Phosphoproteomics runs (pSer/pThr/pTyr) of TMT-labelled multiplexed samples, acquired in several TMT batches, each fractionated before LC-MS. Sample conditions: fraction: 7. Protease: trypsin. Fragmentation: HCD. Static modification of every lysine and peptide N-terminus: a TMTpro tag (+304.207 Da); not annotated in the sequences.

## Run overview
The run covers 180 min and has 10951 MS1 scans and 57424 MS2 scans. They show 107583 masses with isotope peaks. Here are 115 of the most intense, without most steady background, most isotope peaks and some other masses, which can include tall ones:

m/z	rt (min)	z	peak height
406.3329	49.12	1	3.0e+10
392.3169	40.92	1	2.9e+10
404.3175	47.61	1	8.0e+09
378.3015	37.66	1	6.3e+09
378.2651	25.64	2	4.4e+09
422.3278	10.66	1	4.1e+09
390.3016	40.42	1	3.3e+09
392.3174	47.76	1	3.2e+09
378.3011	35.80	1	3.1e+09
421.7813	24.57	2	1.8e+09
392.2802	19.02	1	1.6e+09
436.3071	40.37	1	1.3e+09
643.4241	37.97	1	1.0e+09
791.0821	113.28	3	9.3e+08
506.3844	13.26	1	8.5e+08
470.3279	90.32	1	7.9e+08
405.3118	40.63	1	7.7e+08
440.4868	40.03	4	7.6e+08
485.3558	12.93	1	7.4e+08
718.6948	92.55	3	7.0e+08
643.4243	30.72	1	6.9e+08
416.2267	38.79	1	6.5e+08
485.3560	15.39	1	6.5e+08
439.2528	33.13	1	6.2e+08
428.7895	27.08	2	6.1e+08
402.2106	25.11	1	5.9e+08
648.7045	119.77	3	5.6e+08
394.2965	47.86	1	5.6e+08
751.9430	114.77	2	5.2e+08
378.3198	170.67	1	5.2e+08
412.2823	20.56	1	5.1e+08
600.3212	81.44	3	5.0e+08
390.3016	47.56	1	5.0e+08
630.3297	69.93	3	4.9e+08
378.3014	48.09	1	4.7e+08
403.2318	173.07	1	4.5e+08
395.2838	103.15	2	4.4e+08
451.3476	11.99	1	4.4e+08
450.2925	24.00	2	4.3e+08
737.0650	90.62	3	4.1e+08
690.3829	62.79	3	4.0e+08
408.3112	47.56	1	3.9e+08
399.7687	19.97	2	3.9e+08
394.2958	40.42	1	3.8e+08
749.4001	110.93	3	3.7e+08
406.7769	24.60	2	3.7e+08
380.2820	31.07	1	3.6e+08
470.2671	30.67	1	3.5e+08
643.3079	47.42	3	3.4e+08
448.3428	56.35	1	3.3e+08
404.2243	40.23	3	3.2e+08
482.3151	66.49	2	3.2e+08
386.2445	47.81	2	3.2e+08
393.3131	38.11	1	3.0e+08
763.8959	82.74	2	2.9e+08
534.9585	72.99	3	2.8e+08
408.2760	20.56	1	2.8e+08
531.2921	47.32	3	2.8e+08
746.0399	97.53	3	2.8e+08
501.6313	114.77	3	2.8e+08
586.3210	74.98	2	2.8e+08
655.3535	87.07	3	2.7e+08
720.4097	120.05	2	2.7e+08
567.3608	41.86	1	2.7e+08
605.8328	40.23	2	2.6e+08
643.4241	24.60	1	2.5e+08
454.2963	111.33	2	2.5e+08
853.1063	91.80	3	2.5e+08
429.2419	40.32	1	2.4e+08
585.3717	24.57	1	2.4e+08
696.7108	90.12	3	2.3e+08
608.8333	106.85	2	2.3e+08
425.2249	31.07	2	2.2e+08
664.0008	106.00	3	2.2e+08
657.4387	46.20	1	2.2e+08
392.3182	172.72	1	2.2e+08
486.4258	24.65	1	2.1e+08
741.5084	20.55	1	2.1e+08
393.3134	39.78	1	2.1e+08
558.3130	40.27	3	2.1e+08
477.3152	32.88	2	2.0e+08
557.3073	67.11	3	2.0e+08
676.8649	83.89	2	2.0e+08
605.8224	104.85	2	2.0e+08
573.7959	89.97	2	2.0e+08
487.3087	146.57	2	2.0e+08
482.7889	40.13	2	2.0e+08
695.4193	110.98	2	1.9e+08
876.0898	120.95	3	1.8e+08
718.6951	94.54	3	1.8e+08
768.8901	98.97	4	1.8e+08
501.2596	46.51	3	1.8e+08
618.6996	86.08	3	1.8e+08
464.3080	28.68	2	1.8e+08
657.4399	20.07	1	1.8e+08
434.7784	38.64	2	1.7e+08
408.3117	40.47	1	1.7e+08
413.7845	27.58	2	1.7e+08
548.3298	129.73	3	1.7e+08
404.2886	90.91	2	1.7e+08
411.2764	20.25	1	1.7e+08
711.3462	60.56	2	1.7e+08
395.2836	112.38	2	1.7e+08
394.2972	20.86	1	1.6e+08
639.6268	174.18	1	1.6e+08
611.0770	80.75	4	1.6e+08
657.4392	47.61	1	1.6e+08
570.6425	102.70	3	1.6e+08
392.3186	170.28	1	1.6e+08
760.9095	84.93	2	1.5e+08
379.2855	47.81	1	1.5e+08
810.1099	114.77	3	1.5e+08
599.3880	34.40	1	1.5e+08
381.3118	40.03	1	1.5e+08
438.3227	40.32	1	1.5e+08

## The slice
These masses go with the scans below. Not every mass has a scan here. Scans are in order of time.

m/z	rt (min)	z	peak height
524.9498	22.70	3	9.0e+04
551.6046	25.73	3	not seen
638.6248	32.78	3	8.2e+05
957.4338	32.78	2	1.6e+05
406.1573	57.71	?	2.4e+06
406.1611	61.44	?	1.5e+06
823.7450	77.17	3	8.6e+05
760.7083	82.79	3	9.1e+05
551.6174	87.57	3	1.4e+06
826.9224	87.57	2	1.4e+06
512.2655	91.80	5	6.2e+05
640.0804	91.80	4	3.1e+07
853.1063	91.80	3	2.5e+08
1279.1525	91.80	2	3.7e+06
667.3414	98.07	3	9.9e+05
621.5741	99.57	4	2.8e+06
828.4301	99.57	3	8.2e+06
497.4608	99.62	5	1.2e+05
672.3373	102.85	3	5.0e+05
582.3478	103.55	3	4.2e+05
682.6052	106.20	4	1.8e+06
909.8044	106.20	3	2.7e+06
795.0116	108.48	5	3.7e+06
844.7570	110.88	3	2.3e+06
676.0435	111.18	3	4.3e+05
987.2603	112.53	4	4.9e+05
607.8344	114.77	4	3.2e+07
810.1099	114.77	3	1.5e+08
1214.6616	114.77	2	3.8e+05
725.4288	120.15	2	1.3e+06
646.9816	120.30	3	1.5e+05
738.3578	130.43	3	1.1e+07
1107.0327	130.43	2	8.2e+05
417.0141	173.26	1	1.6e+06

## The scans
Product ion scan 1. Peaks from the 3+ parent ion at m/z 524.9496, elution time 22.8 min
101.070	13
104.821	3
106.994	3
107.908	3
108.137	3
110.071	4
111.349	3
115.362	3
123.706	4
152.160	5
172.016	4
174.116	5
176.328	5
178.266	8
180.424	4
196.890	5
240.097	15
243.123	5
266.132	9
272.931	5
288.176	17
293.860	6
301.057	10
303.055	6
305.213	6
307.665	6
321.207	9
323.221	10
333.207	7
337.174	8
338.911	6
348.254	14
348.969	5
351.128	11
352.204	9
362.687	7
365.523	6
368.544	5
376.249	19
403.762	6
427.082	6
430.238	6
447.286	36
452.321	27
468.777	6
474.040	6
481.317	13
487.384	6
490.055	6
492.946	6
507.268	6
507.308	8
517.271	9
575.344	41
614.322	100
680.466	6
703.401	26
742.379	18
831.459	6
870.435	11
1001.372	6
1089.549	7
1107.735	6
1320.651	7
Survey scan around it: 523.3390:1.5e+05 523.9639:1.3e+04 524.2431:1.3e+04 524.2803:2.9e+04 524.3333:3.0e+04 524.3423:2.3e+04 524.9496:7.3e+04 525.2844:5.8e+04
Peak labels: {"101.070": "imm Q", "305.213": "tag ion", "307.665": "y6^2+", "348.254": "a1", "362.687": "y7-H2O^2+", "376.249": "b1", "430.238": "y4", "447.286": "b2", "517.271": "y5", "575.344": "b3", "614.322": "y6", "703.401": "b4", "742.379": "y7", "831.459": "b5", "870.435": "y8"}
Possible peptides: {"AAQQQQPSASPR": 0.99}

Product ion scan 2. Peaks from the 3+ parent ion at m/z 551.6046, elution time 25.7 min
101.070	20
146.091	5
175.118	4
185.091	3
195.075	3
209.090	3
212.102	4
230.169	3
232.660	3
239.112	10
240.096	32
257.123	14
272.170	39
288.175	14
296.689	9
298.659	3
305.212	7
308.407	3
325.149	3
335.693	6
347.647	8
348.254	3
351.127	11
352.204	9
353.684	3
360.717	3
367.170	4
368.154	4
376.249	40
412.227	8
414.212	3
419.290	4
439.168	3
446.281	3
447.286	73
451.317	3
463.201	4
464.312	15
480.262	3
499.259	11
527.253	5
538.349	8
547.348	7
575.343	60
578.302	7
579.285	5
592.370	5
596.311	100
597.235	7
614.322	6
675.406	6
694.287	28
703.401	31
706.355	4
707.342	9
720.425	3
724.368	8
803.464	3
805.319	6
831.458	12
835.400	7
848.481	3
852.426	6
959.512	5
Compared with scan 1, this peptide measures about 79.96 Da heavier. Shared peaks include that scan's b1, b2, b3, b4 and b5. Moved by the same mass, divided by the ion's charge: scan 1's y5 to 597.235, y6 to 694.287, y6^2+ to 347.647.
Peak labels: {"101.070": "imm Q", "175.118": "y1", "185.091": "int. PS", "257.123": "int. QQ", "272.170": "y2", "298.659": "y6-H3PO4^2+", "305.212": "tag ion", "347.647": "y6^2+", "348.254": "a1", "376.249": "b1", "412.227": "y4-H3PO4", "419.290": "a2", "439.168": "y3", "447.286": "b2", "499.259": "y5-H3PO4", "547.348": "a3", "575.343": "b3", "596.311": "y6-H3PO4", "597.235": "y5", "675.406": "a4", "694.287": "y6", "703.401": "b4", "724.368": "y7-H3PO4", "803.464": "a5", "805.319": "y7-NH3", "831.458": "b5", "852.426": "y8-H3PO4", "959.512": "b6"}
Possible peptides: {"AAQQQQPSAS[Phospho]PR": 0.99}

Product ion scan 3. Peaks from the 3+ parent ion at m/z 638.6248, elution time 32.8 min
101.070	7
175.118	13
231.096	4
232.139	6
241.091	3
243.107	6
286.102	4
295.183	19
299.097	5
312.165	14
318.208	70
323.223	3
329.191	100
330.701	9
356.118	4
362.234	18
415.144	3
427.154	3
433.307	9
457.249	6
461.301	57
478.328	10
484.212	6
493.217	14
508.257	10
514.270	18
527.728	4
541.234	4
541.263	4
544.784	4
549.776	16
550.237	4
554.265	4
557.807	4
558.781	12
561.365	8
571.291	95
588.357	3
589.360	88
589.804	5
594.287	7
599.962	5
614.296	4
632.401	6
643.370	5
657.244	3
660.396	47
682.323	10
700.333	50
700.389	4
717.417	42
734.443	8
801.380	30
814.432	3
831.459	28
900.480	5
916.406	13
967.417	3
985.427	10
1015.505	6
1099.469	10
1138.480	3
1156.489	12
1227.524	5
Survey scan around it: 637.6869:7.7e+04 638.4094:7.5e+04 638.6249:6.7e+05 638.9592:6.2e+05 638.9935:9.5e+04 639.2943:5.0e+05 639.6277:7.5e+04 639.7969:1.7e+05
Peak labels: {"101.070": "imm Q", "175.118": "y1", "231.096": "int. TE", "232.139": "y2", "243.107": "int. AGN", "312.165": "y3-NH3", "329.191": "y3", "362.234": "b1", "433.307": "a2", "457.249": "y4", "461.301": "b2", "493.217": "y10-H3PO4^2+", "514.270": "y5", "550.237": "y11-H3PO4^2+", "554.265": "y6-NH3", "561.365": "a3", "571.291": "y6", "589.360": "b3", "632.401": "a4", "643.370": "b4-NH3", "660.396": "b4", "682.323": "y7-H2O", "700.333": "y7", "700.389": "b5-NH3", "717.417": "b5", "801.380": "y8", "814.432": "b6-NH3", "831.459": "b6", "900.480": "b7-H3PO4", "916.406": "y9", "985.427": "y10-H3PO4", "1015.505": "b8-H3PO4", "1099.469": "y11-H3PO4", "1156.489": "y12-H3PO4", "1227.524": "y13-H3PO4"}
Possible peptides: {"GVQAGNS[Phospho]DTEGGQPGR": 0.99}

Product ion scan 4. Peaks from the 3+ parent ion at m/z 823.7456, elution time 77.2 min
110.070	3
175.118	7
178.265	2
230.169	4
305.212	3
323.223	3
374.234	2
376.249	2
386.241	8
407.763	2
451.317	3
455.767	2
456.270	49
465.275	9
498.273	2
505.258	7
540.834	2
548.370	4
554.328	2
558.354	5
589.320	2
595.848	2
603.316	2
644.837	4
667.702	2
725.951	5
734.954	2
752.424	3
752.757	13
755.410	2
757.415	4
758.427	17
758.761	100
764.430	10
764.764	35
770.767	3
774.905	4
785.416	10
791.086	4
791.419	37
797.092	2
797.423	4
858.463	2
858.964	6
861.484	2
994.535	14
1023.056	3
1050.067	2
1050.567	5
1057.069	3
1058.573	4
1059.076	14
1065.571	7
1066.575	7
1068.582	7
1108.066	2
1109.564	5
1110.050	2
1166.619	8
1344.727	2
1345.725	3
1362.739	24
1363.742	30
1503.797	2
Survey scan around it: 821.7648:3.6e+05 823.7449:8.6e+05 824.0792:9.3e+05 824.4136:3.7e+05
Peak labels: {"110.070": "imm H", "175.118": "y1", "305.212": "tag ion", "376.249": "b1", "386.241": "b5-H3PO4^2+", "505.258": "b7-H3PO4^2+", "558.354": "b3-H3PO4", "603.316": "b9-H3PO4^2+", "791.086": "precursor-H3PO4^3+", "858.463": "y18-H3PO4^2+", "994.535": "y10", "1065.571": "y11", "1066.575": "y11 isotope", "1166.619": "y12", "1344.727": "y14-H2O", "1345.725": "y14-H2O isotope", "1362.739": "y14", "1363.742": "y14 isotope"}
Possible peptides: {"ALS[Phospho]GRAS[Phospho]PVTAPSSGLHAAVR": 0.90}

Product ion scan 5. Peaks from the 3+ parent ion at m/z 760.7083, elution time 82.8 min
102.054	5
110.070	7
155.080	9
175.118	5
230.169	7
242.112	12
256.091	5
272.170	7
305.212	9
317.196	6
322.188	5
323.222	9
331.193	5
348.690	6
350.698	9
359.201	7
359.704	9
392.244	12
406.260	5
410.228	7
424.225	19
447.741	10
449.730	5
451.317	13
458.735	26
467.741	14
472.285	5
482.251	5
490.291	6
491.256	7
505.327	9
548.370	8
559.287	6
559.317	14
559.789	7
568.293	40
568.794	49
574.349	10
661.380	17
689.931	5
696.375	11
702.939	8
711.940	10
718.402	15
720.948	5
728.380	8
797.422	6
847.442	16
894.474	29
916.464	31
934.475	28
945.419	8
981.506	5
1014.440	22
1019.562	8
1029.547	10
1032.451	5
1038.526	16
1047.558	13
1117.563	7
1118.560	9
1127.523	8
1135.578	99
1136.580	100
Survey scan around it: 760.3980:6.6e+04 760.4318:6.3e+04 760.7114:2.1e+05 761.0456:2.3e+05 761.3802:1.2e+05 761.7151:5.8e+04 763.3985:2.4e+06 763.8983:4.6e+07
Peak labels: {"102.054": "imm E", "110.070": "imm H", "155.080": "int. PG", "175.118": "y1", "242.112": "int. PGS", "272.170": "y2", "305.212": "tag ion", "348.690": "y6^2+", "359.201": "y3", "392.244": "b1", "447.741": "y8^2+", "472.285": "y4", "482.251": "y9-H2O^2+", "491.256": "y9^2+", "505.327": "b2", "559.287": "y11-H2O^2+", "559.317": "y5", "559.789": "y11-H2O^2+ isotope", "568.293": "y11^2+", "568.794": "y11^2+ isotope", "574.349": "b3-H3PO4", "661.380": "b4-H3PO4", "696.375": "y6", "718.402": "b5-H3PO4", "797.422": "y7", "847.442": "b6-H3PO4", "894.474": "y8", "934.475": "b7-H3PO4", "945.419": "b6", "981.506": "y9", "1014.440": "b7-H2O", "1032.451": "b7", "1038.526": "y10", "1047.558": "b8-H3PO4", "1117.563": "y11-H2O", "1118.560": "y11-NH3", "1127.523": "b8-H2O", "1135.578": "y11", "1136.580": "y11 isotope"}
Possible peptides: {"SLS[Phospho]SGESLPGSPTHSLSPR": 0.65, "SLSS[Phospho]GESLPGSPTHSLSPR": 0.30}
These differ only in where the modification sits.

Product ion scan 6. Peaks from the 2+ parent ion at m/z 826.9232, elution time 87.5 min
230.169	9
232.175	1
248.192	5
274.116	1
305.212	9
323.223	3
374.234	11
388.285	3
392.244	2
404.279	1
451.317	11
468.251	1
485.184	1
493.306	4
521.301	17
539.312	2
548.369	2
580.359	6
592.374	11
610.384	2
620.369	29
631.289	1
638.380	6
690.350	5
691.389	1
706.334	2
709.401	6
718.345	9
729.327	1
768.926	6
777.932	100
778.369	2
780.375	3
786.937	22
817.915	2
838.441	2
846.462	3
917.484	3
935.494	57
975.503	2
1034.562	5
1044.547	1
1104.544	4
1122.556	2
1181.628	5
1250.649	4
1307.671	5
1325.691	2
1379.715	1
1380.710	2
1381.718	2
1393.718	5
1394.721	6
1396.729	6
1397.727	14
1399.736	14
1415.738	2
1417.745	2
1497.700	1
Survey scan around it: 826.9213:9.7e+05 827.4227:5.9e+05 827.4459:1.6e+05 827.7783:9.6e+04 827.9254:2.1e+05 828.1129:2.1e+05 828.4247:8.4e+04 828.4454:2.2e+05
Peak labels: {"305.212": "tag ion", "451.317": "y1", "468.251": "y5^2+", "485.184": "int. PEEE", "521.301": "b2-H3PO4", "580.359": "y2", "620.369": "b3-H3PO4", "690.350": "a3", "691.389": "y3-H2O", "709.401": "y3", "718.345": "b3", "777.932": "precursor-H3PO4^2+", "817.915": "precursor-H2O^2+", "838.441": "y4", "846.462": "b5-H3PO4", "917.484": "y5-H2O", "935.494": "y5", "975.503": "b6-H3PO4", "1034.562": "y6", "1104.544": "b7-H3PO4", "1181.628": "y7"}
Possible peptides: {"S[Phospho]FVPEEEK": 0.99}

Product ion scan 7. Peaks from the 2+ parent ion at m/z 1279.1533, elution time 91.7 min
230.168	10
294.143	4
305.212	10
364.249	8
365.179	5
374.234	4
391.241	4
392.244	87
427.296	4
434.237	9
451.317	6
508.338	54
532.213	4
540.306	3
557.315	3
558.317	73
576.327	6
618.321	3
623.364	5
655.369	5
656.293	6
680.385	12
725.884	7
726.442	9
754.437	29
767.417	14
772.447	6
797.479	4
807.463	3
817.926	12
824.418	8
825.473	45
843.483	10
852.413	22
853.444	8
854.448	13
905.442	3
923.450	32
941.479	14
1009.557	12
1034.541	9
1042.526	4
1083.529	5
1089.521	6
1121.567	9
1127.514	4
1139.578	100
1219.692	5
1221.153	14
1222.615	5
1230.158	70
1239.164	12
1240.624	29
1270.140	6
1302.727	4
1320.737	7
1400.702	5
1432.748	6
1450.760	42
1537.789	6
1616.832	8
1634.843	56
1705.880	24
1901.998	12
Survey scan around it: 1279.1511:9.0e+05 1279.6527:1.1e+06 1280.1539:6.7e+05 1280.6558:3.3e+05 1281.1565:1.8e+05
Peak labels: {"305.212": "tag ion", "364.249": "a1", "392.244": "b1", "451.317": "y1", "508.338": "y2", "532.213": "int. PS[Phospho]PVA", "558.317": "b3-H3PO4", "623.364": "y3", "655.369": "b4-H3PO4", "656.293": "b3", "680.385": "y4", "725.884": "y12^2+", "754.437": "b5-H3PO4", "767.417": "y5", "817.926": "y14^2+", "824.418": "a5", "825.473": "b6-H3PO4", "852.413": "b5", "853.444": "y15^2+", "854.448": "y6", "905.442": "b6-H2O", "923.450": "b6", "941.479": "y7", "1009.557": "b8-H3PO4", "1034.541": "y19-H3PO4^2+", "1042.526": "y8", "1083.529": "y19^2+", "1089.521": "b8-H2O", "1121.567": "y9-H2O", "1139.578": "y9", "1219.692": "b10-H3PO4", "1222.615": "y10-H2O", "1230.158": "precursor-H3PO4^2+", "1240.624": "y10", "1270.140": "precursor-H2O^2+", "1320.737": "b11-H3PO4", "1400.702": "b11-H2O", "1432.748": "y12-H2O", "1450.760": "y12", "1537.789": "y13", "1634.843": "y14", "1705.880": "y15", "1901.998": "y17"}
Possible peptides: {"SPS[Phospho]PVAPSPLTPTSSSGDGK": 0.99}

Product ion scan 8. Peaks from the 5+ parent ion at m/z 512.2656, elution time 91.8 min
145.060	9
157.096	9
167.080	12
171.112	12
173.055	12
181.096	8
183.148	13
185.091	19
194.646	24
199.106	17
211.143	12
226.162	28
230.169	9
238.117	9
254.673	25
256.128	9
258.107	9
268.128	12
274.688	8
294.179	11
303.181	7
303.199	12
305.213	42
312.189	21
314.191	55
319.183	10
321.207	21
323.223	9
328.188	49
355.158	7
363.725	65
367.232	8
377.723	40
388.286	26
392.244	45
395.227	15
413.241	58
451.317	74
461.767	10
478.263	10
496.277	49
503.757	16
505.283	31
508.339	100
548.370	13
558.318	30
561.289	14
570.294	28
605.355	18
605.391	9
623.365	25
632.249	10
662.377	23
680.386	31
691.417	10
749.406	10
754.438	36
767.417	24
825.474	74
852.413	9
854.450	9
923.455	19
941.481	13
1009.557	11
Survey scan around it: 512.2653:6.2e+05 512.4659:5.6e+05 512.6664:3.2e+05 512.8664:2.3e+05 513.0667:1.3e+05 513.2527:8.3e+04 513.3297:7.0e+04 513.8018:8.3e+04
Same neutral mass as scan 7, in a different charge state and at about the same time. Shared peaks include that scan's b6, y1, y2, y3, y4, y5, y6 and y7.
Peak labels: {"145.060": "int. SG", "157.096": "int. PS-CO", "167.080": "int. PS-H2O", "171.112": "int. VA", "173.055": "int. GD", "181.096": "int. TP-H2O", "183.148": "int. PL-CO", "185.091": "int. PS", "199.106": "int. TP", "211.143": "int. PL", "226.162": "y1^2+", "238.117": "int. APS-H2O", "254.673": "y2^2+", "256.128": "int. APS", "303.181": "y3-H2O^2+", "305.213": "tag ion", "312.189": "y3^2+", "392.244": "b1", "395.227": "int. PSPL", "451.317": "y1", "496.277": "int. PSPLT", "508.339": "y2", "558.318": "b3-H3PO4", "561.289": "y9-H2O^2+", "570.294": "y9^2+", "605.355": "y3-H2O", "623.365": "y3", "662.377": "y4-H2O", "680.386": "y4", "749.406": "y5-H2O", "754.438": "b5-H3PO4", "767.417": "y5", "825.474": "b6-H3PO4", "852.413": "b5", "854.450": "y6", "923.455": "b6", "941.481": "y7", "1009.557": "b8-H3PO4"}
Possible peptides: {"SPS[Phospho]PVAPSPLTPTSSSGDGK": 0.95}

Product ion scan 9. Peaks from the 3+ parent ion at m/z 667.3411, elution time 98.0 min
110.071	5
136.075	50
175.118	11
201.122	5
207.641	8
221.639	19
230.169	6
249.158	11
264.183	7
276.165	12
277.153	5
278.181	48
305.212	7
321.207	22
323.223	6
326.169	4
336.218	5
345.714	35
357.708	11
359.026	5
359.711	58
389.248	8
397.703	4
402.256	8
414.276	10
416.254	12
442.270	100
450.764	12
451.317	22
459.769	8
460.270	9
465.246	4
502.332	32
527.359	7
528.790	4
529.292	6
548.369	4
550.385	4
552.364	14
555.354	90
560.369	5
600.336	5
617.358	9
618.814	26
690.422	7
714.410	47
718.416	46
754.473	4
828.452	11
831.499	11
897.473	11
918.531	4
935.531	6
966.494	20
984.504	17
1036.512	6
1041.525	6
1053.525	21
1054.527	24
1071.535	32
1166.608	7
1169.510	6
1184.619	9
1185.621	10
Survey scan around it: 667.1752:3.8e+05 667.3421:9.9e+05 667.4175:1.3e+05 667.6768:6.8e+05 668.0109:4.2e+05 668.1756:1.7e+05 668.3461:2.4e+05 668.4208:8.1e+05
Peak labels: {"110.071": "imm H", "136.075": "imm Y", "175.118": "y1", "201.122": "int. IS", "221.639": "b1^2+", "249.158": "int. LY-CO", "276.165": "y2", "277.153": "int. LY", "278.181": "b2^2+", "305.212": "tag ion", "326.169": "int. PDL", "357.708": "y6^2+", "359.711": "b3^2+", "389.248": "y3", "414.276": "a1", "416.254": "b4^2+", "442.270": "b1", "450.764": "b5-H2O^2+", "459.769": "b5^2+", "460.270": "b5^2+ isotope", "502.332": "y4", "527.359": "a2", "555.354": "b2", "600.336": "y5-NH3", "617.358": "y5", "690.422": "a3", "714.410": "y6", "718.416": "b3", "828.452": "y7", "831.499": "b4", "897.473": "y8-H3PO4", "918.531": "b5", "984.504": "y9-H3PO4", "1071.535": "y10-H3PO4", "1169.510": "y10", "1184.619": "y11-H3PO4", "1185.621": "y11-H3PO4 isotope"}
Possible peptides: {"HLYISSS[Phospho]NPDLITR": 0.85, "HLYISS[Phospho]SNPDLITR": 0.10}
These differ only in where the modification sits.

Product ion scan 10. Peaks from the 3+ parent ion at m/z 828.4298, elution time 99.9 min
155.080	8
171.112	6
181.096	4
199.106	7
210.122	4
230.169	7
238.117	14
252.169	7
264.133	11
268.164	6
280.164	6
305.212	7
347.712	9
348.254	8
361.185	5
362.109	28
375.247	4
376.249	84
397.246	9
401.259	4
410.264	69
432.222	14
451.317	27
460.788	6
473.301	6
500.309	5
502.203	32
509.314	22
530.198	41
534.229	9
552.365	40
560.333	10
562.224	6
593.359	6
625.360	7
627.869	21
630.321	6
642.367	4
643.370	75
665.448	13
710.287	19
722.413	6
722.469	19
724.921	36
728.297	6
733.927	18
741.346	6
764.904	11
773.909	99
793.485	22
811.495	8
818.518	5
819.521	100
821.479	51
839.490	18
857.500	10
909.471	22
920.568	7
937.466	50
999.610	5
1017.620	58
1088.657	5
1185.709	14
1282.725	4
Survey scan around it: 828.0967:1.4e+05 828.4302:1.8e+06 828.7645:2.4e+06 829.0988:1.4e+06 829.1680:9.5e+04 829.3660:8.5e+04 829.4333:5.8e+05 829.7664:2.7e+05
Peak labels: {"155.080": "int. PG", "171.112": "int. GL", "181.096": "int. PT-H2O", "199.106": "int. PT", "268.164": "int. PGL", "305.212": "tag ion", "348.254": "a1", "362.109": "int. PPS[Phospho]", "376.249": "b1", "401.259": "y5-H2O^2+", "410.264": "y5^2+", "451.317": "y1", "460.788": "y6^2+", "473.301": "b2", "500.309": "y7-H2O^2+", "509.314": "y7^2+", "530.198": "int. PPS[Phospho]PA", "552.365": "y2", "560.333": "b3", "562.224": "int. PST[Phospho]PV", "593.359": "y9^2+", "627.869": "y10-H3PO4^2+", "643.370": "b4-H3PO4", "665.448": "y3", "722.469": "y4", "724.921": "y12-H3PO4^2+", "741.346": "b4", "764.904": "y12-H2O^2+", "773.909": "y12^2+", "819.521": "y5", "839.490": "b6-H3PO4", "909.471": "a6", "920.568": "y6", "937.466": "b6", "999.610": "y7-H2O", "1017.620": "y7", "1088.657": "y8", "1185.709": "y9"}
Possible peptides: {"APST[Phospho]PVPPS[Phospho]PAPTPGLTK": 0.98}

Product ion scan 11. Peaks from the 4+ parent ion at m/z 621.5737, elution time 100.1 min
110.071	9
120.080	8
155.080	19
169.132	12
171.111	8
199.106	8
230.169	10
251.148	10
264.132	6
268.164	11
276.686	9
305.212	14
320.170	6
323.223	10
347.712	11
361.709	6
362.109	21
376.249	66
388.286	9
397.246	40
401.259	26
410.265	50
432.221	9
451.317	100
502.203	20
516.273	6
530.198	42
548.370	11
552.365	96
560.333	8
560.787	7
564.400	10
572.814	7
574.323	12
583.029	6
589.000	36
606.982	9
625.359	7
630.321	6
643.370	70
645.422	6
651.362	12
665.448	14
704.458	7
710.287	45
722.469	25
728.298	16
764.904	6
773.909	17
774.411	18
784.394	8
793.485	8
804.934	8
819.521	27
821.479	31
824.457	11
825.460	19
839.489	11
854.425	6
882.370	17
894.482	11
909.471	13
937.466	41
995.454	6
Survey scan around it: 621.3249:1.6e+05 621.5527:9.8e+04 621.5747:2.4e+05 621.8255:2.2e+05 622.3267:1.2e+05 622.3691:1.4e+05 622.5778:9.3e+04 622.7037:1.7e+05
The same neutral mass as scan 10, in a different charge state and at about the same time. The peaks in common include scan 10's b6, y1, y2, y3, y4, y5, y5^2+ and y12^2+.
Peak labels: {"155.080": "int. PG", "171.111": "int. GL", "199.106": "int. PT", "268.164": "int. PGL", "276.686": "y2^2+", "305.212": "tag ion", "362.109": "int. PPS[Phospho]", "376.249": "b1", "401.259": "y5-H2O^2+", "410.265": "y5^2+", "451.317": "y1", "530.198": "int. PPS[Phospho]PA", "552.365": "y2", "560.333": "b3", "643.370": "b4-H3PO4", "665.448": "y3", "704.458": "y4-H2O", "722.469": "y4", "764.904": "y12-H2O^2+", "773.909": "y12^2+", "774.411": "y12^2+ isotope", "819.521": "y5", "839.489": "b6-H3PO4", "909.471": "a6", "937.466": "b6"}
Possible peptides: {"APST[Phospho]PVPPS[Phospho]PAPTPGLTK": 0.75, "APST[Phospho]PVPPSPAPT[Phospho]PGLTK": 0.20}
These differ only in where the modification sits.

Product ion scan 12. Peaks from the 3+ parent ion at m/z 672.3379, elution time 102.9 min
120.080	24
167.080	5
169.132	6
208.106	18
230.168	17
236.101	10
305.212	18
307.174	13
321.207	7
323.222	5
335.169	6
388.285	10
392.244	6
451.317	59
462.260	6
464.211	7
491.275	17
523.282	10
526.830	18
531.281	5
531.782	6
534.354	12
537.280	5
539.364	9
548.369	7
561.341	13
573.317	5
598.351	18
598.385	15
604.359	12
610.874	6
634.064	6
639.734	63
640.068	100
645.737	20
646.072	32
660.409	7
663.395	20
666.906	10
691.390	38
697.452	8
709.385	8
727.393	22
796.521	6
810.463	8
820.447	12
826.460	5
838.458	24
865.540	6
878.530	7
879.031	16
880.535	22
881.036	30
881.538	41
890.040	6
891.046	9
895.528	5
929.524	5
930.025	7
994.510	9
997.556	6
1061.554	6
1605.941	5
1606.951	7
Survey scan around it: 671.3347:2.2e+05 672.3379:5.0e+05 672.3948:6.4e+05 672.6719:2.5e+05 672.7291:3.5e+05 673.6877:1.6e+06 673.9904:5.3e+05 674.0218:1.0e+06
Peak labels: {"120.080": "imm F", "305.212": "tag ion", "451.317": "y1", "462.260": "y5^2+", "491.275": "b2", "534.354": "y2-CH4SO", "598.351": "y2", "604.359": "b3", "663.395": "a4", "691.390": "b4", "709.385": "y3-H2O", "727.393": "y3", "810.463": "a5", "820.447": "b5-H2O", "826.460": "y4", "838.458": "b5", "994.510": "b7-H3PO4"}
Possible peptides: {"ADLSFSS[Phospho]PVEM[Oxidation]K": 0.85, "ADLSFS[Phospho]SPVEM[Oxidation]K": 0.15}
These differ only in where the modification sits.

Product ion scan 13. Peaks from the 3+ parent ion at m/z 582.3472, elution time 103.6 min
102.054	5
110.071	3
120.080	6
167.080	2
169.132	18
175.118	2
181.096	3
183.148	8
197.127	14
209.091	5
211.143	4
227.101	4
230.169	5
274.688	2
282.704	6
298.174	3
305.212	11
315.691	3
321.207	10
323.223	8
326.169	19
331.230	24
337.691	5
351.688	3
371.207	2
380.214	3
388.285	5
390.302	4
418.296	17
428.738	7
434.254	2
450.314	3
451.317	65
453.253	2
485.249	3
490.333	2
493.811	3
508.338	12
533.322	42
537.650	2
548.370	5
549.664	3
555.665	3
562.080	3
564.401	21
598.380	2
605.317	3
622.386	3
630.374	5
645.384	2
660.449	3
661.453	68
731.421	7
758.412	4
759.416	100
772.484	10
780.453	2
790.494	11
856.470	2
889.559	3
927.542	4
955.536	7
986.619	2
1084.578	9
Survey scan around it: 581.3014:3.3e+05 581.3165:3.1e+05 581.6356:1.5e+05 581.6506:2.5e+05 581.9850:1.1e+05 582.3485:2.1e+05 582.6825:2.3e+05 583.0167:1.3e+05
Peak labels: {"102.054": "imm E", "169.132": "int. PV-CO", "183.148": "int. PL-CO", "197.127": "int. PV", "209.091": "int. PE-H2O", "211.143": "int. PL", "227.101": "int. PE", "282.704": "y2^2+", "305.212": "tag ion", "326.169": "int. EPV", "331.230": "y3^2+", "390.302": "a1", "418.296": "b1", "451.317": "y1", "493.811": "y6^2+", "533.322": "b2", "564.401": "y2", "630.374": "b3", "661.453": "y3", "731.421": "a4", "759.416": "b4", "772.484": "y4-H2O", "790.494": "y4", "856.470": "b5", "889.559": "y5", "927.542": "a6", "955.536": "b6", "986.619": "y6", "1084.578": "b7"}
Possible peptides: {"IDPEPVEPLK": 0.99}

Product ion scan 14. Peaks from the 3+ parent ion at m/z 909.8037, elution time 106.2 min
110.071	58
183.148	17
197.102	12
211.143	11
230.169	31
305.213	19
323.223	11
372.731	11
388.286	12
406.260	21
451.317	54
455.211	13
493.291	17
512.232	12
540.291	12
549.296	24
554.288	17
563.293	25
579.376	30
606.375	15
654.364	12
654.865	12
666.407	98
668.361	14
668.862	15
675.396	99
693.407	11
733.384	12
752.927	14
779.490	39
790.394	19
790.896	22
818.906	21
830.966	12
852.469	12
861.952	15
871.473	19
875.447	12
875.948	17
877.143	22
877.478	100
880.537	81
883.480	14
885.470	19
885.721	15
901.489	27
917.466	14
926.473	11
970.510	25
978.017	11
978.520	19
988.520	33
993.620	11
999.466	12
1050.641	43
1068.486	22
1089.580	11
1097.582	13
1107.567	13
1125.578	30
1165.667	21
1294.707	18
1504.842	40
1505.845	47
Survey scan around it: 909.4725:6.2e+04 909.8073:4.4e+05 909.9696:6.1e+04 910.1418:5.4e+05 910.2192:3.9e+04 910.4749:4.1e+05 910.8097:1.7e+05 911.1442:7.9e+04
Peak labels: {"110.071": "imm H", "183.148": "int. PI-CO", "211.143": "int. PI", "305.213": "tag ion", "406.260": "b1", "451.317": "y1", "455.211": "int. PIED", "493.291": "b2", "512.232": "int. PIEDG", "563.293": "b8-H3PO4^2+", "579.376": "y2", "606.375": "b3", "666.407": "y3", "668.361": "b10-H3PO4^2+", "668.862": "b10-H3PO4^2+ isotope", "675.396": "b4-H3PO4", "752.927": "y11^2+", "779.490": "y4", "790.394": "b12-H3PO4^2+", "790.896": "b12-H3PO4^2+ isotope", "818.906": "b13-H3PO4^2+", "875.447": "b14-H3PO4^2+", "875.948": "b14-H3PO4^2+ isotope", "877.143": "precursor-H3PO4^3+", "880.537": "y5", "901.489": "b6-H3PO4", "978.017": "y15^2+", "978.520": "y15^2+ isotope", "988.520": "b7-H3PO4", "993.620": "y6", "999.466": "b6", "1050.641": "y7", "1068.486": "b7-H2O", "1125.578": "b8-H3PO4", "1165.667": "y8", "1294.707": "y9", "1504.842": "y11", "1505.845": "y11 isotope"}
Possible peptides: {"TSLS[Phospho]PESHPIEDGITLSQK": 0.98}

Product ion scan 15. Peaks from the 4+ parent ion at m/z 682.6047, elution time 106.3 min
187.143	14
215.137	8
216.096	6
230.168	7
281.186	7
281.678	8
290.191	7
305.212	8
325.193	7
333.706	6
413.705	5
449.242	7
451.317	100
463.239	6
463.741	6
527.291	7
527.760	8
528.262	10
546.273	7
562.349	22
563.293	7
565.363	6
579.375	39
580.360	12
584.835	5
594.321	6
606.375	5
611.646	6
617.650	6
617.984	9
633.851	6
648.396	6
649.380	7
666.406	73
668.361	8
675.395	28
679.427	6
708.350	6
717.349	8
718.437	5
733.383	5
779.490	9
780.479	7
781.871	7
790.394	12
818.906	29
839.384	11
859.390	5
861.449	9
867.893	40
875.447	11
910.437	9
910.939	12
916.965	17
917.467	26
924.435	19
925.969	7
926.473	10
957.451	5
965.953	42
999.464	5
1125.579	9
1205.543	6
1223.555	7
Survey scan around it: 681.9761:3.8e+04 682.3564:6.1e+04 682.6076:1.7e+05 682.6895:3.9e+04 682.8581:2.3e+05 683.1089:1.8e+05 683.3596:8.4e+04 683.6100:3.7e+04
The same neutral mass as scan 14, in a different charge state and at about the same time. Shared peaks include scan 14's b3, b6, y1, y2, y3 and y4.
Peak labels: {"187.143": "int. IT-CO", "215.137": "int. IT", "216.096": "int. SQ", "281.678": "y2-NH3^2+", "290.191": "y2^2+", "305.212": "tag ion", "325.193": "y3-NH3^2+", "333.706": "y3^2+", "451.317": "y1", "562.349": "y2-NH3", "563.293": "b8-H3PO4^2+", "579.375": "y2", "606.375": "b3", "648.396": "y3-H2O", "649.380": "y3-NH3", "666.406": "y3", "668.361": "b10-H3PO4^2+", "675.395": "b4-H3PO4", "708.350": "b10-H2O^2+", "717.349": "b10^2+", "779.490": "y4", "781.871": "b11^2+", "790.394": "b12-H3PO4^2+", "818.906": "b13-H3PO4^2+", "839.384": "b12^2+", "867.893": "b13^2+", "875.447": "b14-H3PO4^2+", "924.435": "b14^2+", "925.969": "b15-H3PO4^2+", "926.473": "b15-H3PO4^2+ isotope", "965.953": "b15-H2O^2+", "999.464": "b6", "1125.579": "b8-H3PO4", "1205.543": "b8-H2O", "1223.555": "b8"}
Possible peptides: {"TSLS[Phospho]PESHPIEDGITLSQK": 0.95}

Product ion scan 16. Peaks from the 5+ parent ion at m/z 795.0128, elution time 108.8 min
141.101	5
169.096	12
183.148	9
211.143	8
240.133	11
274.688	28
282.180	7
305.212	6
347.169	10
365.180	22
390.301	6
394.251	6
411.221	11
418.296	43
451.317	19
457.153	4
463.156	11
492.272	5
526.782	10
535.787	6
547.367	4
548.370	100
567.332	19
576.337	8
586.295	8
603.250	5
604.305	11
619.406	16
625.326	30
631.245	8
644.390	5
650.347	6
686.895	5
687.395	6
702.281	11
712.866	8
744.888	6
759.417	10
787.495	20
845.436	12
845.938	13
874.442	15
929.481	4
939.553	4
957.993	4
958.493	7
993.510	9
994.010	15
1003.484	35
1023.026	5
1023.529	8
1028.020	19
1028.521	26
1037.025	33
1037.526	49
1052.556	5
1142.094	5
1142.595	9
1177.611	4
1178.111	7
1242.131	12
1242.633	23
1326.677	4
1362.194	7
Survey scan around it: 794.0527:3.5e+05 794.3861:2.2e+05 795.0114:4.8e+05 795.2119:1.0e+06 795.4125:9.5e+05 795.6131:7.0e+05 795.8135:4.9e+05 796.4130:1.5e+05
Peak labels: {"141.101": "int. PA-CO", "169.096": "int. PA", "183.148": "int. PL-CO", "211.143": "int. PL", "240.133": "int. APA", "274.688": "y2^2+", "282.180": "int. PLA", "305.212": "tag ion", "390.301": "a1", "394.251": "y5^2+", "411.221": "int. PLAE", "418.296": "b1", "451.317": "y1", "457.153": "int. PEDD", "463.156": "int. PPST[Phospho]", "548.370": "y2", "576.337": "y9-H3PO4^2+", "619.406": "y3", "625.326": "y9^2+", "631.245": "int. PPST[Phospho]PA", "644.390": "b3", "712.866": "b10^2+", "744.888": "y12^2+", "759.417": "b4", "787.495": "y5", "845.436": "b13^2+", "845.938": "b13^2+ isotope", "874.442": "b5", "929.481": "b15^2+", "957.993": "b16^2+", "958.493": "b16^2+ isotope", "993.510": "b17^2+", "994.010": "b17^2+ isotope", "1003.484": "b6", "1028.020": "b18-H2O^2+", "1028.521": "b18-NH3^2+", "1037.025": "b18^2+", "1037.526": "y7-H2O", "1142.094": "b20^2+", "1142.595": "b20^2+ isotope", "1177.611": "b21^2+", "1178.111": "b21^2+ isotope", "1242.131": "b22^2+", "1242.633": "b22^2+ isotope"}
Possible peptides: {"LPEDDEPPARPPAPAGASPLAEPAAPPST[Phospho]PAAPK": 0.75, "LPEDDEPPARPPAPAGASPLAEPAAPPS[Phospho]TPAAPK": 0.25}
These differ only in where the modification sits.

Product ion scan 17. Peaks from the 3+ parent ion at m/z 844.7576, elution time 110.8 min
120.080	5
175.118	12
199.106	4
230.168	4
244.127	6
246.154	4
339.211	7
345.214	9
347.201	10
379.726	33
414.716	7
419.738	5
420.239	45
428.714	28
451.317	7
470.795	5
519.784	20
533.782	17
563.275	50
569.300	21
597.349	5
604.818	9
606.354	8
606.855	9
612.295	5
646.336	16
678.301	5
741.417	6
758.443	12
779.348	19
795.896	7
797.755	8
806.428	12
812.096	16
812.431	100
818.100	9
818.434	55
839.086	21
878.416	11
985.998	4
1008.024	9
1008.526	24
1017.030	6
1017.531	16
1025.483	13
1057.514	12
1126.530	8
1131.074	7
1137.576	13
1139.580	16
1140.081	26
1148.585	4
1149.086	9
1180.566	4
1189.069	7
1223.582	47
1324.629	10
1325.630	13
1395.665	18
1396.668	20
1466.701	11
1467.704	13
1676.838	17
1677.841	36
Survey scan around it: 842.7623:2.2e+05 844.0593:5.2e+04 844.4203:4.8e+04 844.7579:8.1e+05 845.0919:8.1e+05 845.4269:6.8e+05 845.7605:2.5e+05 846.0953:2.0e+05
Peak labels: {"120.080": "imm F", "175.118": "y1", "199.106": "int. TP", "244.127": "int. AAT", "246.154": "y2", "345.214": "b3^2+", "347.201": "y3", "379.726": "b4-H3PO4^2+", "420.239": "b1", "428.714": "b4^2+", "533.782": "b6^2+", "563.275": "y5", "569.300": "b7^2+", "604.818": "b8^2+", "606.354": "b9-H3PO4^2+", "606.855": "b9-H3PO4^2+ isotope", "612.295": "y11^2+", "646.336": "b9-H2O^2+", "678.301": "y6", "758.443": "b4-H3PO4", "779.348": "y7", "812.096": "precursor-H3PO4^3+", "839.086": "precursor-NH3^3+", "878.416": "y8", "1008.024": "y19-H3PO4^2+", "1025.483": "y9", "1126.530": "y10", "1223.582": "y11", "1324.629": "y12", "1325.630": "y12 isotope", "1395.665": "y13", "1396.668": "y13 isotope", "1466.701": "y14", "1467.704": "y14 isotope", "1676.838": "y16"}
Possible peptides: {"DLRS[Phospho]PLAATPTFVTDSETAR": 0.99}

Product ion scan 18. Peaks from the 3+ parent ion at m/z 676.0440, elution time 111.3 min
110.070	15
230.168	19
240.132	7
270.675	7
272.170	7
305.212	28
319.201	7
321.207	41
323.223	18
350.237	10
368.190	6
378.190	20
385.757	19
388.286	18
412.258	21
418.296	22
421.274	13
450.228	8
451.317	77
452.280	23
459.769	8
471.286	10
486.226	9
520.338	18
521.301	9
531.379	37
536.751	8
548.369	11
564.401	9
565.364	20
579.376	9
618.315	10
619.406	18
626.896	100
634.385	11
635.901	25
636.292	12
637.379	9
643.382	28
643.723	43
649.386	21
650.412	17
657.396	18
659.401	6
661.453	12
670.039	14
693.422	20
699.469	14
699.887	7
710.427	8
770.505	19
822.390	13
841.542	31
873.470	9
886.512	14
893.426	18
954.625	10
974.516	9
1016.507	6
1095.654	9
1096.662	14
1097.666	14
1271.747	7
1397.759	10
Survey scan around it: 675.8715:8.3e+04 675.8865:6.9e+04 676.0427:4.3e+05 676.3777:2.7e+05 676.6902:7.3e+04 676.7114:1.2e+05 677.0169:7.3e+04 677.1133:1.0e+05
Peak labels: {"110.070": "imm H", "240.132": "int. PAA", "305.212": "tag ion", "378.190": "y3^2+", "418.296": "b1", "451.317": "y1", "486.226": "y5^2+", "520.338": "y2-H3PO4", "531.379": "b2", "536.751": "y6^2+", "618.315": "y2", "643.382": "precursor-H3PO4^3+", "657.396": "y3-H3PO4", "670.039": "precursor-H2O^3+", "699.469": "b4", "770.505": "b5", "841.542": "b6", "873.470": "y5-H3PO4", "954.625": "b7", "974.516": "y6-H3PO4", "1271.747": "b10", "1397.759": "y11-H3PO4"}
Possible peptides: {"LLPAAALTSEHS[Phospho]K": 0.99}

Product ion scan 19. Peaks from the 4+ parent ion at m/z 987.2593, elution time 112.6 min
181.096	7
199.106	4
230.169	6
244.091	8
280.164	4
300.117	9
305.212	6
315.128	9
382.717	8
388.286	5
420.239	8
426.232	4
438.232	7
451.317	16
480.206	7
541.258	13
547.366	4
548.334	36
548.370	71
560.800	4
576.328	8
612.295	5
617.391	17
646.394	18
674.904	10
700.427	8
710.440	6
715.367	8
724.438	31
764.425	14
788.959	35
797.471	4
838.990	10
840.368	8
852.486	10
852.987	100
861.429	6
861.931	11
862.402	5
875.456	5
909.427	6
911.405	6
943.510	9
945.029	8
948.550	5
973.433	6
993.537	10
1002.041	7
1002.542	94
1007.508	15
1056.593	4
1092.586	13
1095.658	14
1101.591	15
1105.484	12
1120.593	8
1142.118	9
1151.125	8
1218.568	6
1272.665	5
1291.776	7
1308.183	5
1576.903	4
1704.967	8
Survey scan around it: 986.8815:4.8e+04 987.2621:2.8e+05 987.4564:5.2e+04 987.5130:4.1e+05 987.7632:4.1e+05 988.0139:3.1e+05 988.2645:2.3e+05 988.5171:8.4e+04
Peak labels: {"181.096": "int. PT-H2O", "199.106": "int. PT", "244.091": "int. QD", "300.117": "int. PSD", "305.212": "tag ion", "315.128": "int. QDA", "382.717": "y4-H3PO4^2+", "420.239": "b1", "426.232": "int. PTVQ", "451.317": "y1", "541.258": "int. PTVQD", "548.334": "b5^2+", "548.370": "y2", "560.800": "y7-H3PO4^2+", "576.328": "b3", "612.295": "int. PTVQDA", "617.391": "y3-H3PO4", "646.394": "b7^2+", "674.904": "b8^2+", "715.367": "y3", "724.438": "b9^2+", "764.425": "y4-H3PO4", "788.959": "b10^2+", "852.987": "b11^2+", "862.402": "y4", "945.029": "b13^2+", "973.433": "y5-NH3", "993.537": "b14-H2O^2+", "1002.542": "b14^2+", "1007.508": "y6-H3PO4", "1092.586": "b16-H2O^2+", "1095.658": "b5", "1101.591": "b16^2+", "1105.484": "y6", "1120.593": "y7-H3PO4", "1142.118": "b17-H2O^2+", "1151.125": "b17^2+", "1218.568": "y7", "1272.665": "b19^2+", "1291.776": "b7", "1308.183": "b20^2+", "1576.903": "b10", "1704.967": "b11"}
Possible peptides: {"DGVSKPVGVEQPSDPTVQDALLDQM[Oxidation]S[Phospho]PK": 0.99}

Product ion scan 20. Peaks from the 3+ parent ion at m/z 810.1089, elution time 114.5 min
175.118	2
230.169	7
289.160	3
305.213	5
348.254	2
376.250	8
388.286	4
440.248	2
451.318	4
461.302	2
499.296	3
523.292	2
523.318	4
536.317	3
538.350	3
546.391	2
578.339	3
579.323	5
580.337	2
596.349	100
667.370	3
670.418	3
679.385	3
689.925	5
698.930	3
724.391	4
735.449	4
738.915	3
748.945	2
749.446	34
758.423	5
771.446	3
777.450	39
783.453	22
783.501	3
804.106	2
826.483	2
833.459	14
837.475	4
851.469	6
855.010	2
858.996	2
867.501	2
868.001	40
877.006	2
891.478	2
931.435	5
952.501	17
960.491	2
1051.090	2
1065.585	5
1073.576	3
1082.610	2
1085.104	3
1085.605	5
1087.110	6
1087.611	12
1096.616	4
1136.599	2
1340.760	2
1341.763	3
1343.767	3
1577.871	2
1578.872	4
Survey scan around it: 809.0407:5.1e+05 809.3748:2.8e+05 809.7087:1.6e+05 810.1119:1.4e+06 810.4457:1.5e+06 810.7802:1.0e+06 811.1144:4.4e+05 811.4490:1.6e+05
Peak labels: {"175.118": "y1", "289.160": "y3", "305.213": "tag ion", "348.254": "a1", "376.250": "b1", "499.296": "y5", "523.318": "b2", "546.391": "int. IK", "579.323": "y6-NH3", "580.337": "b3", "596.349": "y6", "667.370": "b4", "679.385": "y7-H3PO4", "689.925": "y11-H3PO4^2+", "724.391": "b5", "738.915": "y11^2+", "749.446": "b9^2+", "777.450": "precursor-H3PO4^3+", "804.106": "precursor-H2O^3+", "826.483": "b11^2+", "833.459": "y9-H3PO4", "837.475": "b6", "868.001": "b12-H3PO4^2+", "931.435": "y9", "952.501": "b7", "1065.585": "b8"}
Possible peptides: {"AFGSGIDIKPGT[Phospho]PPIGGR": 0.99}

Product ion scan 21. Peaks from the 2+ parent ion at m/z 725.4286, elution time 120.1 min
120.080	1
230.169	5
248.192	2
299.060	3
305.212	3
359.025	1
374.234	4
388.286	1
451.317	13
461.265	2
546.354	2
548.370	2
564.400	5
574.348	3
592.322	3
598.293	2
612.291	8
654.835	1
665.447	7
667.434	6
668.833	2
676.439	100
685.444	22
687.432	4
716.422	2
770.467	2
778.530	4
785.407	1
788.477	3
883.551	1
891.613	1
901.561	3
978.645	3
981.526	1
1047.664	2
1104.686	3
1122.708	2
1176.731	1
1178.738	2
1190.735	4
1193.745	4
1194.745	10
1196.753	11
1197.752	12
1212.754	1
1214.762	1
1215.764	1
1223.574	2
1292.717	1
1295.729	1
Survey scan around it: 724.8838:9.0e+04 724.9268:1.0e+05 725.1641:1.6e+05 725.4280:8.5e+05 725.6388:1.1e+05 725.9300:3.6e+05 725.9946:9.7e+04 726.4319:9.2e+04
Peak labels: {"305.212": "tag ion", "451.317": "y1", "461.265": "b2-H3PO4", "564.400": "y2", "574.348": "b3-H3PO4", "665.447": "y3", "676.439": "precursor-H3PO4^2+", "687.432": "b4-H3PO4", "716.422": "precursor-H2O^2+", "778.530": "y4", "785.407": "b4", "788.477": "b5-H3PO4", "891.613": "y5", "901.561": "b6-H3PO4", "978.645": "y6", "981.526": "b6-H2O"}
Possible peptides: {"S[Phospho]SLLTLK": 0.30, "S[Phospho]SIITLK": 0.30, "S[Phospho]SILTLK": 0.30}
Mass alone cannot separate the I and L versions.

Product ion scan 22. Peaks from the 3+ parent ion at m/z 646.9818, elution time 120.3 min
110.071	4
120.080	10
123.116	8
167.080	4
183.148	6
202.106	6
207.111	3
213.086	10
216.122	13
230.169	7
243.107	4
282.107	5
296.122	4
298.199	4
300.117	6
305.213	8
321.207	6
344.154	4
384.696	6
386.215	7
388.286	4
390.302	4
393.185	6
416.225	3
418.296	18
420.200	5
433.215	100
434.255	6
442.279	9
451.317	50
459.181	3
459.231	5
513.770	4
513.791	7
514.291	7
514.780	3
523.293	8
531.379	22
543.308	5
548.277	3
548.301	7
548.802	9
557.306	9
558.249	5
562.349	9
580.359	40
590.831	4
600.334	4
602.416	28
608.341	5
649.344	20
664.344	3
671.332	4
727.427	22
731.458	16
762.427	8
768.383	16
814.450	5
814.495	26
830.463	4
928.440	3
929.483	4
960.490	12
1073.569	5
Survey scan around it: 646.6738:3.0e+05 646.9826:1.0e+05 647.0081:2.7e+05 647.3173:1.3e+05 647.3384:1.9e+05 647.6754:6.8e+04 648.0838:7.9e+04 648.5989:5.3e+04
Peak labels: {"110.071": "imm H", "243.107": "y2", "305.213": "tag ion", "344.154": "y3", "384.696": "y7^2+", "434.255": "b1", "459.181": "y4", "558.249": "y5", "649.344": "b3", "671.332": "y6", "762.427": "b4", "768.383": "y7", "960.490": "b6-H3PO4", "1073.569": "b7-H3PO4"}
Possible peptides: {"ETNLES[Phospho]LPLVDTHS": 0.90}

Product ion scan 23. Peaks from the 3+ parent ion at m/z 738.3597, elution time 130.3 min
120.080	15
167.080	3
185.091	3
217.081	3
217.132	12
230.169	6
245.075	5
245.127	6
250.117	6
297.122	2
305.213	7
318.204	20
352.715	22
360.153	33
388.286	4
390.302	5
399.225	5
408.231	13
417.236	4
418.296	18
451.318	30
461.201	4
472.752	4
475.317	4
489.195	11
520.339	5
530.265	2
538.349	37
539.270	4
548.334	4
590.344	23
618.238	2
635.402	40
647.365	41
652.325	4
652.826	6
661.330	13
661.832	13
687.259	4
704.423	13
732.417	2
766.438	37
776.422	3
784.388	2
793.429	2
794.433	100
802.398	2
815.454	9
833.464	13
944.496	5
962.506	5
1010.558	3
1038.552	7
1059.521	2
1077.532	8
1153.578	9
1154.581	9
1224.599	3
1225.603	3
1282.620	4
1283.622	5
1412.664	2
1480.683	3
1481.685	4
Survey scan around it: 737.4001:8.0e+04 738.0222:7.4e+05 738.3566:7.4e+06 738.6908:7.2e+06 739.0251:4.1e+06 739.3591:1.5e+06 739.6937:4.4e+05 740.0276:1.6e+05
Peak labels: {"120.080": "imm F", "167.080": "int. PS-H2O", "185.091": "int. PS", "217.081": "int. DE-CO", "217.132": "int. FP-CO", "245.075": "int. DE", "245.127": "int. FP", "305.213": "tag ion", "318.204": "y3^2+", "352.715": "y4-H3PO4^2+", "360.153": "int. PFD", "390.302": "a1", "417.236": "y5-H3PO4^2+", "418.296": "b1", "451.318": "y1", "475.317": "b2", "489.195": "int. PFDE", "520.339": "y2-H2O", "538.349": "y2", "539.270": "y7-H3PO4^2+", "590.344": "b3", "618.238": "int. PFDEE", "635.402": "y3", "647.365": "b4", "661.330": "y9-H3PO4^2+", "661.832": "y9-H3PO4^2+ isotope", "704.423": "y4-H3PO4", "766.438": "a5", "776.422": "b5-H2O", "784.388": "y4-H2O", "794.433": "b5", "802.398": "y4", "833.464": "y5-H3PO4", "962.506": "y6-H3PO4", "1010.558": "a7", "1038.552": "b7", "1077.532": "y7-H3PO4", "1153.578": "b8", "1154.581": "b8 isotope", "1224.599": "y8-H3PO4", "1225.603": "y8-H3PO4 isotope", "1282.620": "b9", "1283.622": "b9 isotope", "1480.683": "b11-H3PO4", "1481.685": "b11-H3PO4 isotope"}
Possible peptides: {"IGDGFPFDEES[Phospho]PSK": 0.99}

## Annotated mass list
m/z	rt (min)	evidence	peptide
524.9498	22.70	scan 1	AAQQQQPSASPR
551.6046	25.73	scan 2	AAQQQQPSAS[Phospho]PR
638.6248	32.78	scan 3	GVQAGNS[Phospho]DTEGGQPGR
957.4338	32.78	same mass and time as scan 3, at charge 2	GVQAGNS[Phospho]DTEGGQPGR
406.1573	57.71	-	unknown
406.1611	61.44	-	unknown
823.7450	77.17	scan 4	ALS[Phospho]GRAS[Phospho]PVTAPSSGLHAAVR
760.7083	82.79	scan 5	SLS[Phospho]SGESLPGSPTHSLSPR (site uncertain)
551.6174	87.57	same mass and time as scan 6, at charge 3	S[Phospho]FVPEEEK
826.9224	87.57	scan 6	S[Phospho]FVPEEEK
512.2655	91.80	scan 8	SPS[Phospho]PVAPSPLTPTSSSGDGK
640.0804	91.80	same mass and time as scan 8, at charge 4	SPS[Phospho]PVAPSPLTPTSSSGDGK
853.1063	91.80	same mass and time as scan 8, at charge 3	SPS[Phospho]PVAPSPLTPTSSSGDGK
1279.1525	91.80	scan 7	SPS[Phospho]PVAPSPLTPTSSSGDGK
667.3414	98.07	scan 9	HLYISSS[Phospho]NPDLITR (site uncertain)
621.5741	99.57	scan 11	APST[Phospho]PVPPS[Phospho]PAPTPGLTK (site uncertain)
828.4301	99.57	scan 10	APST[Phospho]PVPPS[Phospho]PAPTPGLTK
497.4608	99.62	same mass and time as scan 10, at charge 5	APST[Phospho]PVPPS[Phospho]PAPTPGLTK
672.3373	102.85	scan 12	ADLSFSS[Phospho]PVEM[Oxidation]K (site uncertain)
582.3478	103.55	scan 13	IDPEPVEPLK
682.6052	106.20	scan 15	TSLS[Phospho]PESHPIEDGITLSQK
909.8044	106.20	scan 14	TSLS[Phospho]PESHPIEDGITLSQK
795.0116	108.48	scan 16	LPEDDEPPARPPAPAGASPLAEPAAPPST[Phospho]PAAPK (site uncertain)
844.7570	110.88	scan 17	DLRS[Phospho]PLAATPTFVTDSETAR
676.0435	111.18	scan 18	LLPAAALTSEHS[Phospho]K
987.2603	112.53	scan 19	DGVSKPVGVEQPSDPTVQDALLDQM[Oxidation]S[Phospho]PK
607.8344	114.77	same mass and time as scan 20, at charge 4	AFGSGIDIKPGT[Phospho]PPIGGR
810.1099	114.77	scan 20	AFGSGIDIKPGT[Phospho]PPIGGR
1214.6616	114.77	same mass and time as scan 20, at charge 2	AFGSGIDIKPGT[Phospho]PPIGGR
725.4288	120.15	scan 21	S[Phospho]SLLTLK (I or L uncertain)
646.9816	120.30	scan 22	ETNLES[Phospho]LPLVDTHS
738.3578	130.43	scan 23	IGDGFPFDEES[Phospho]PSK
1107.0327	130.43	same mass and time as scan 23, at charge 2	IGDGFPFDEES[Phospho]PSK
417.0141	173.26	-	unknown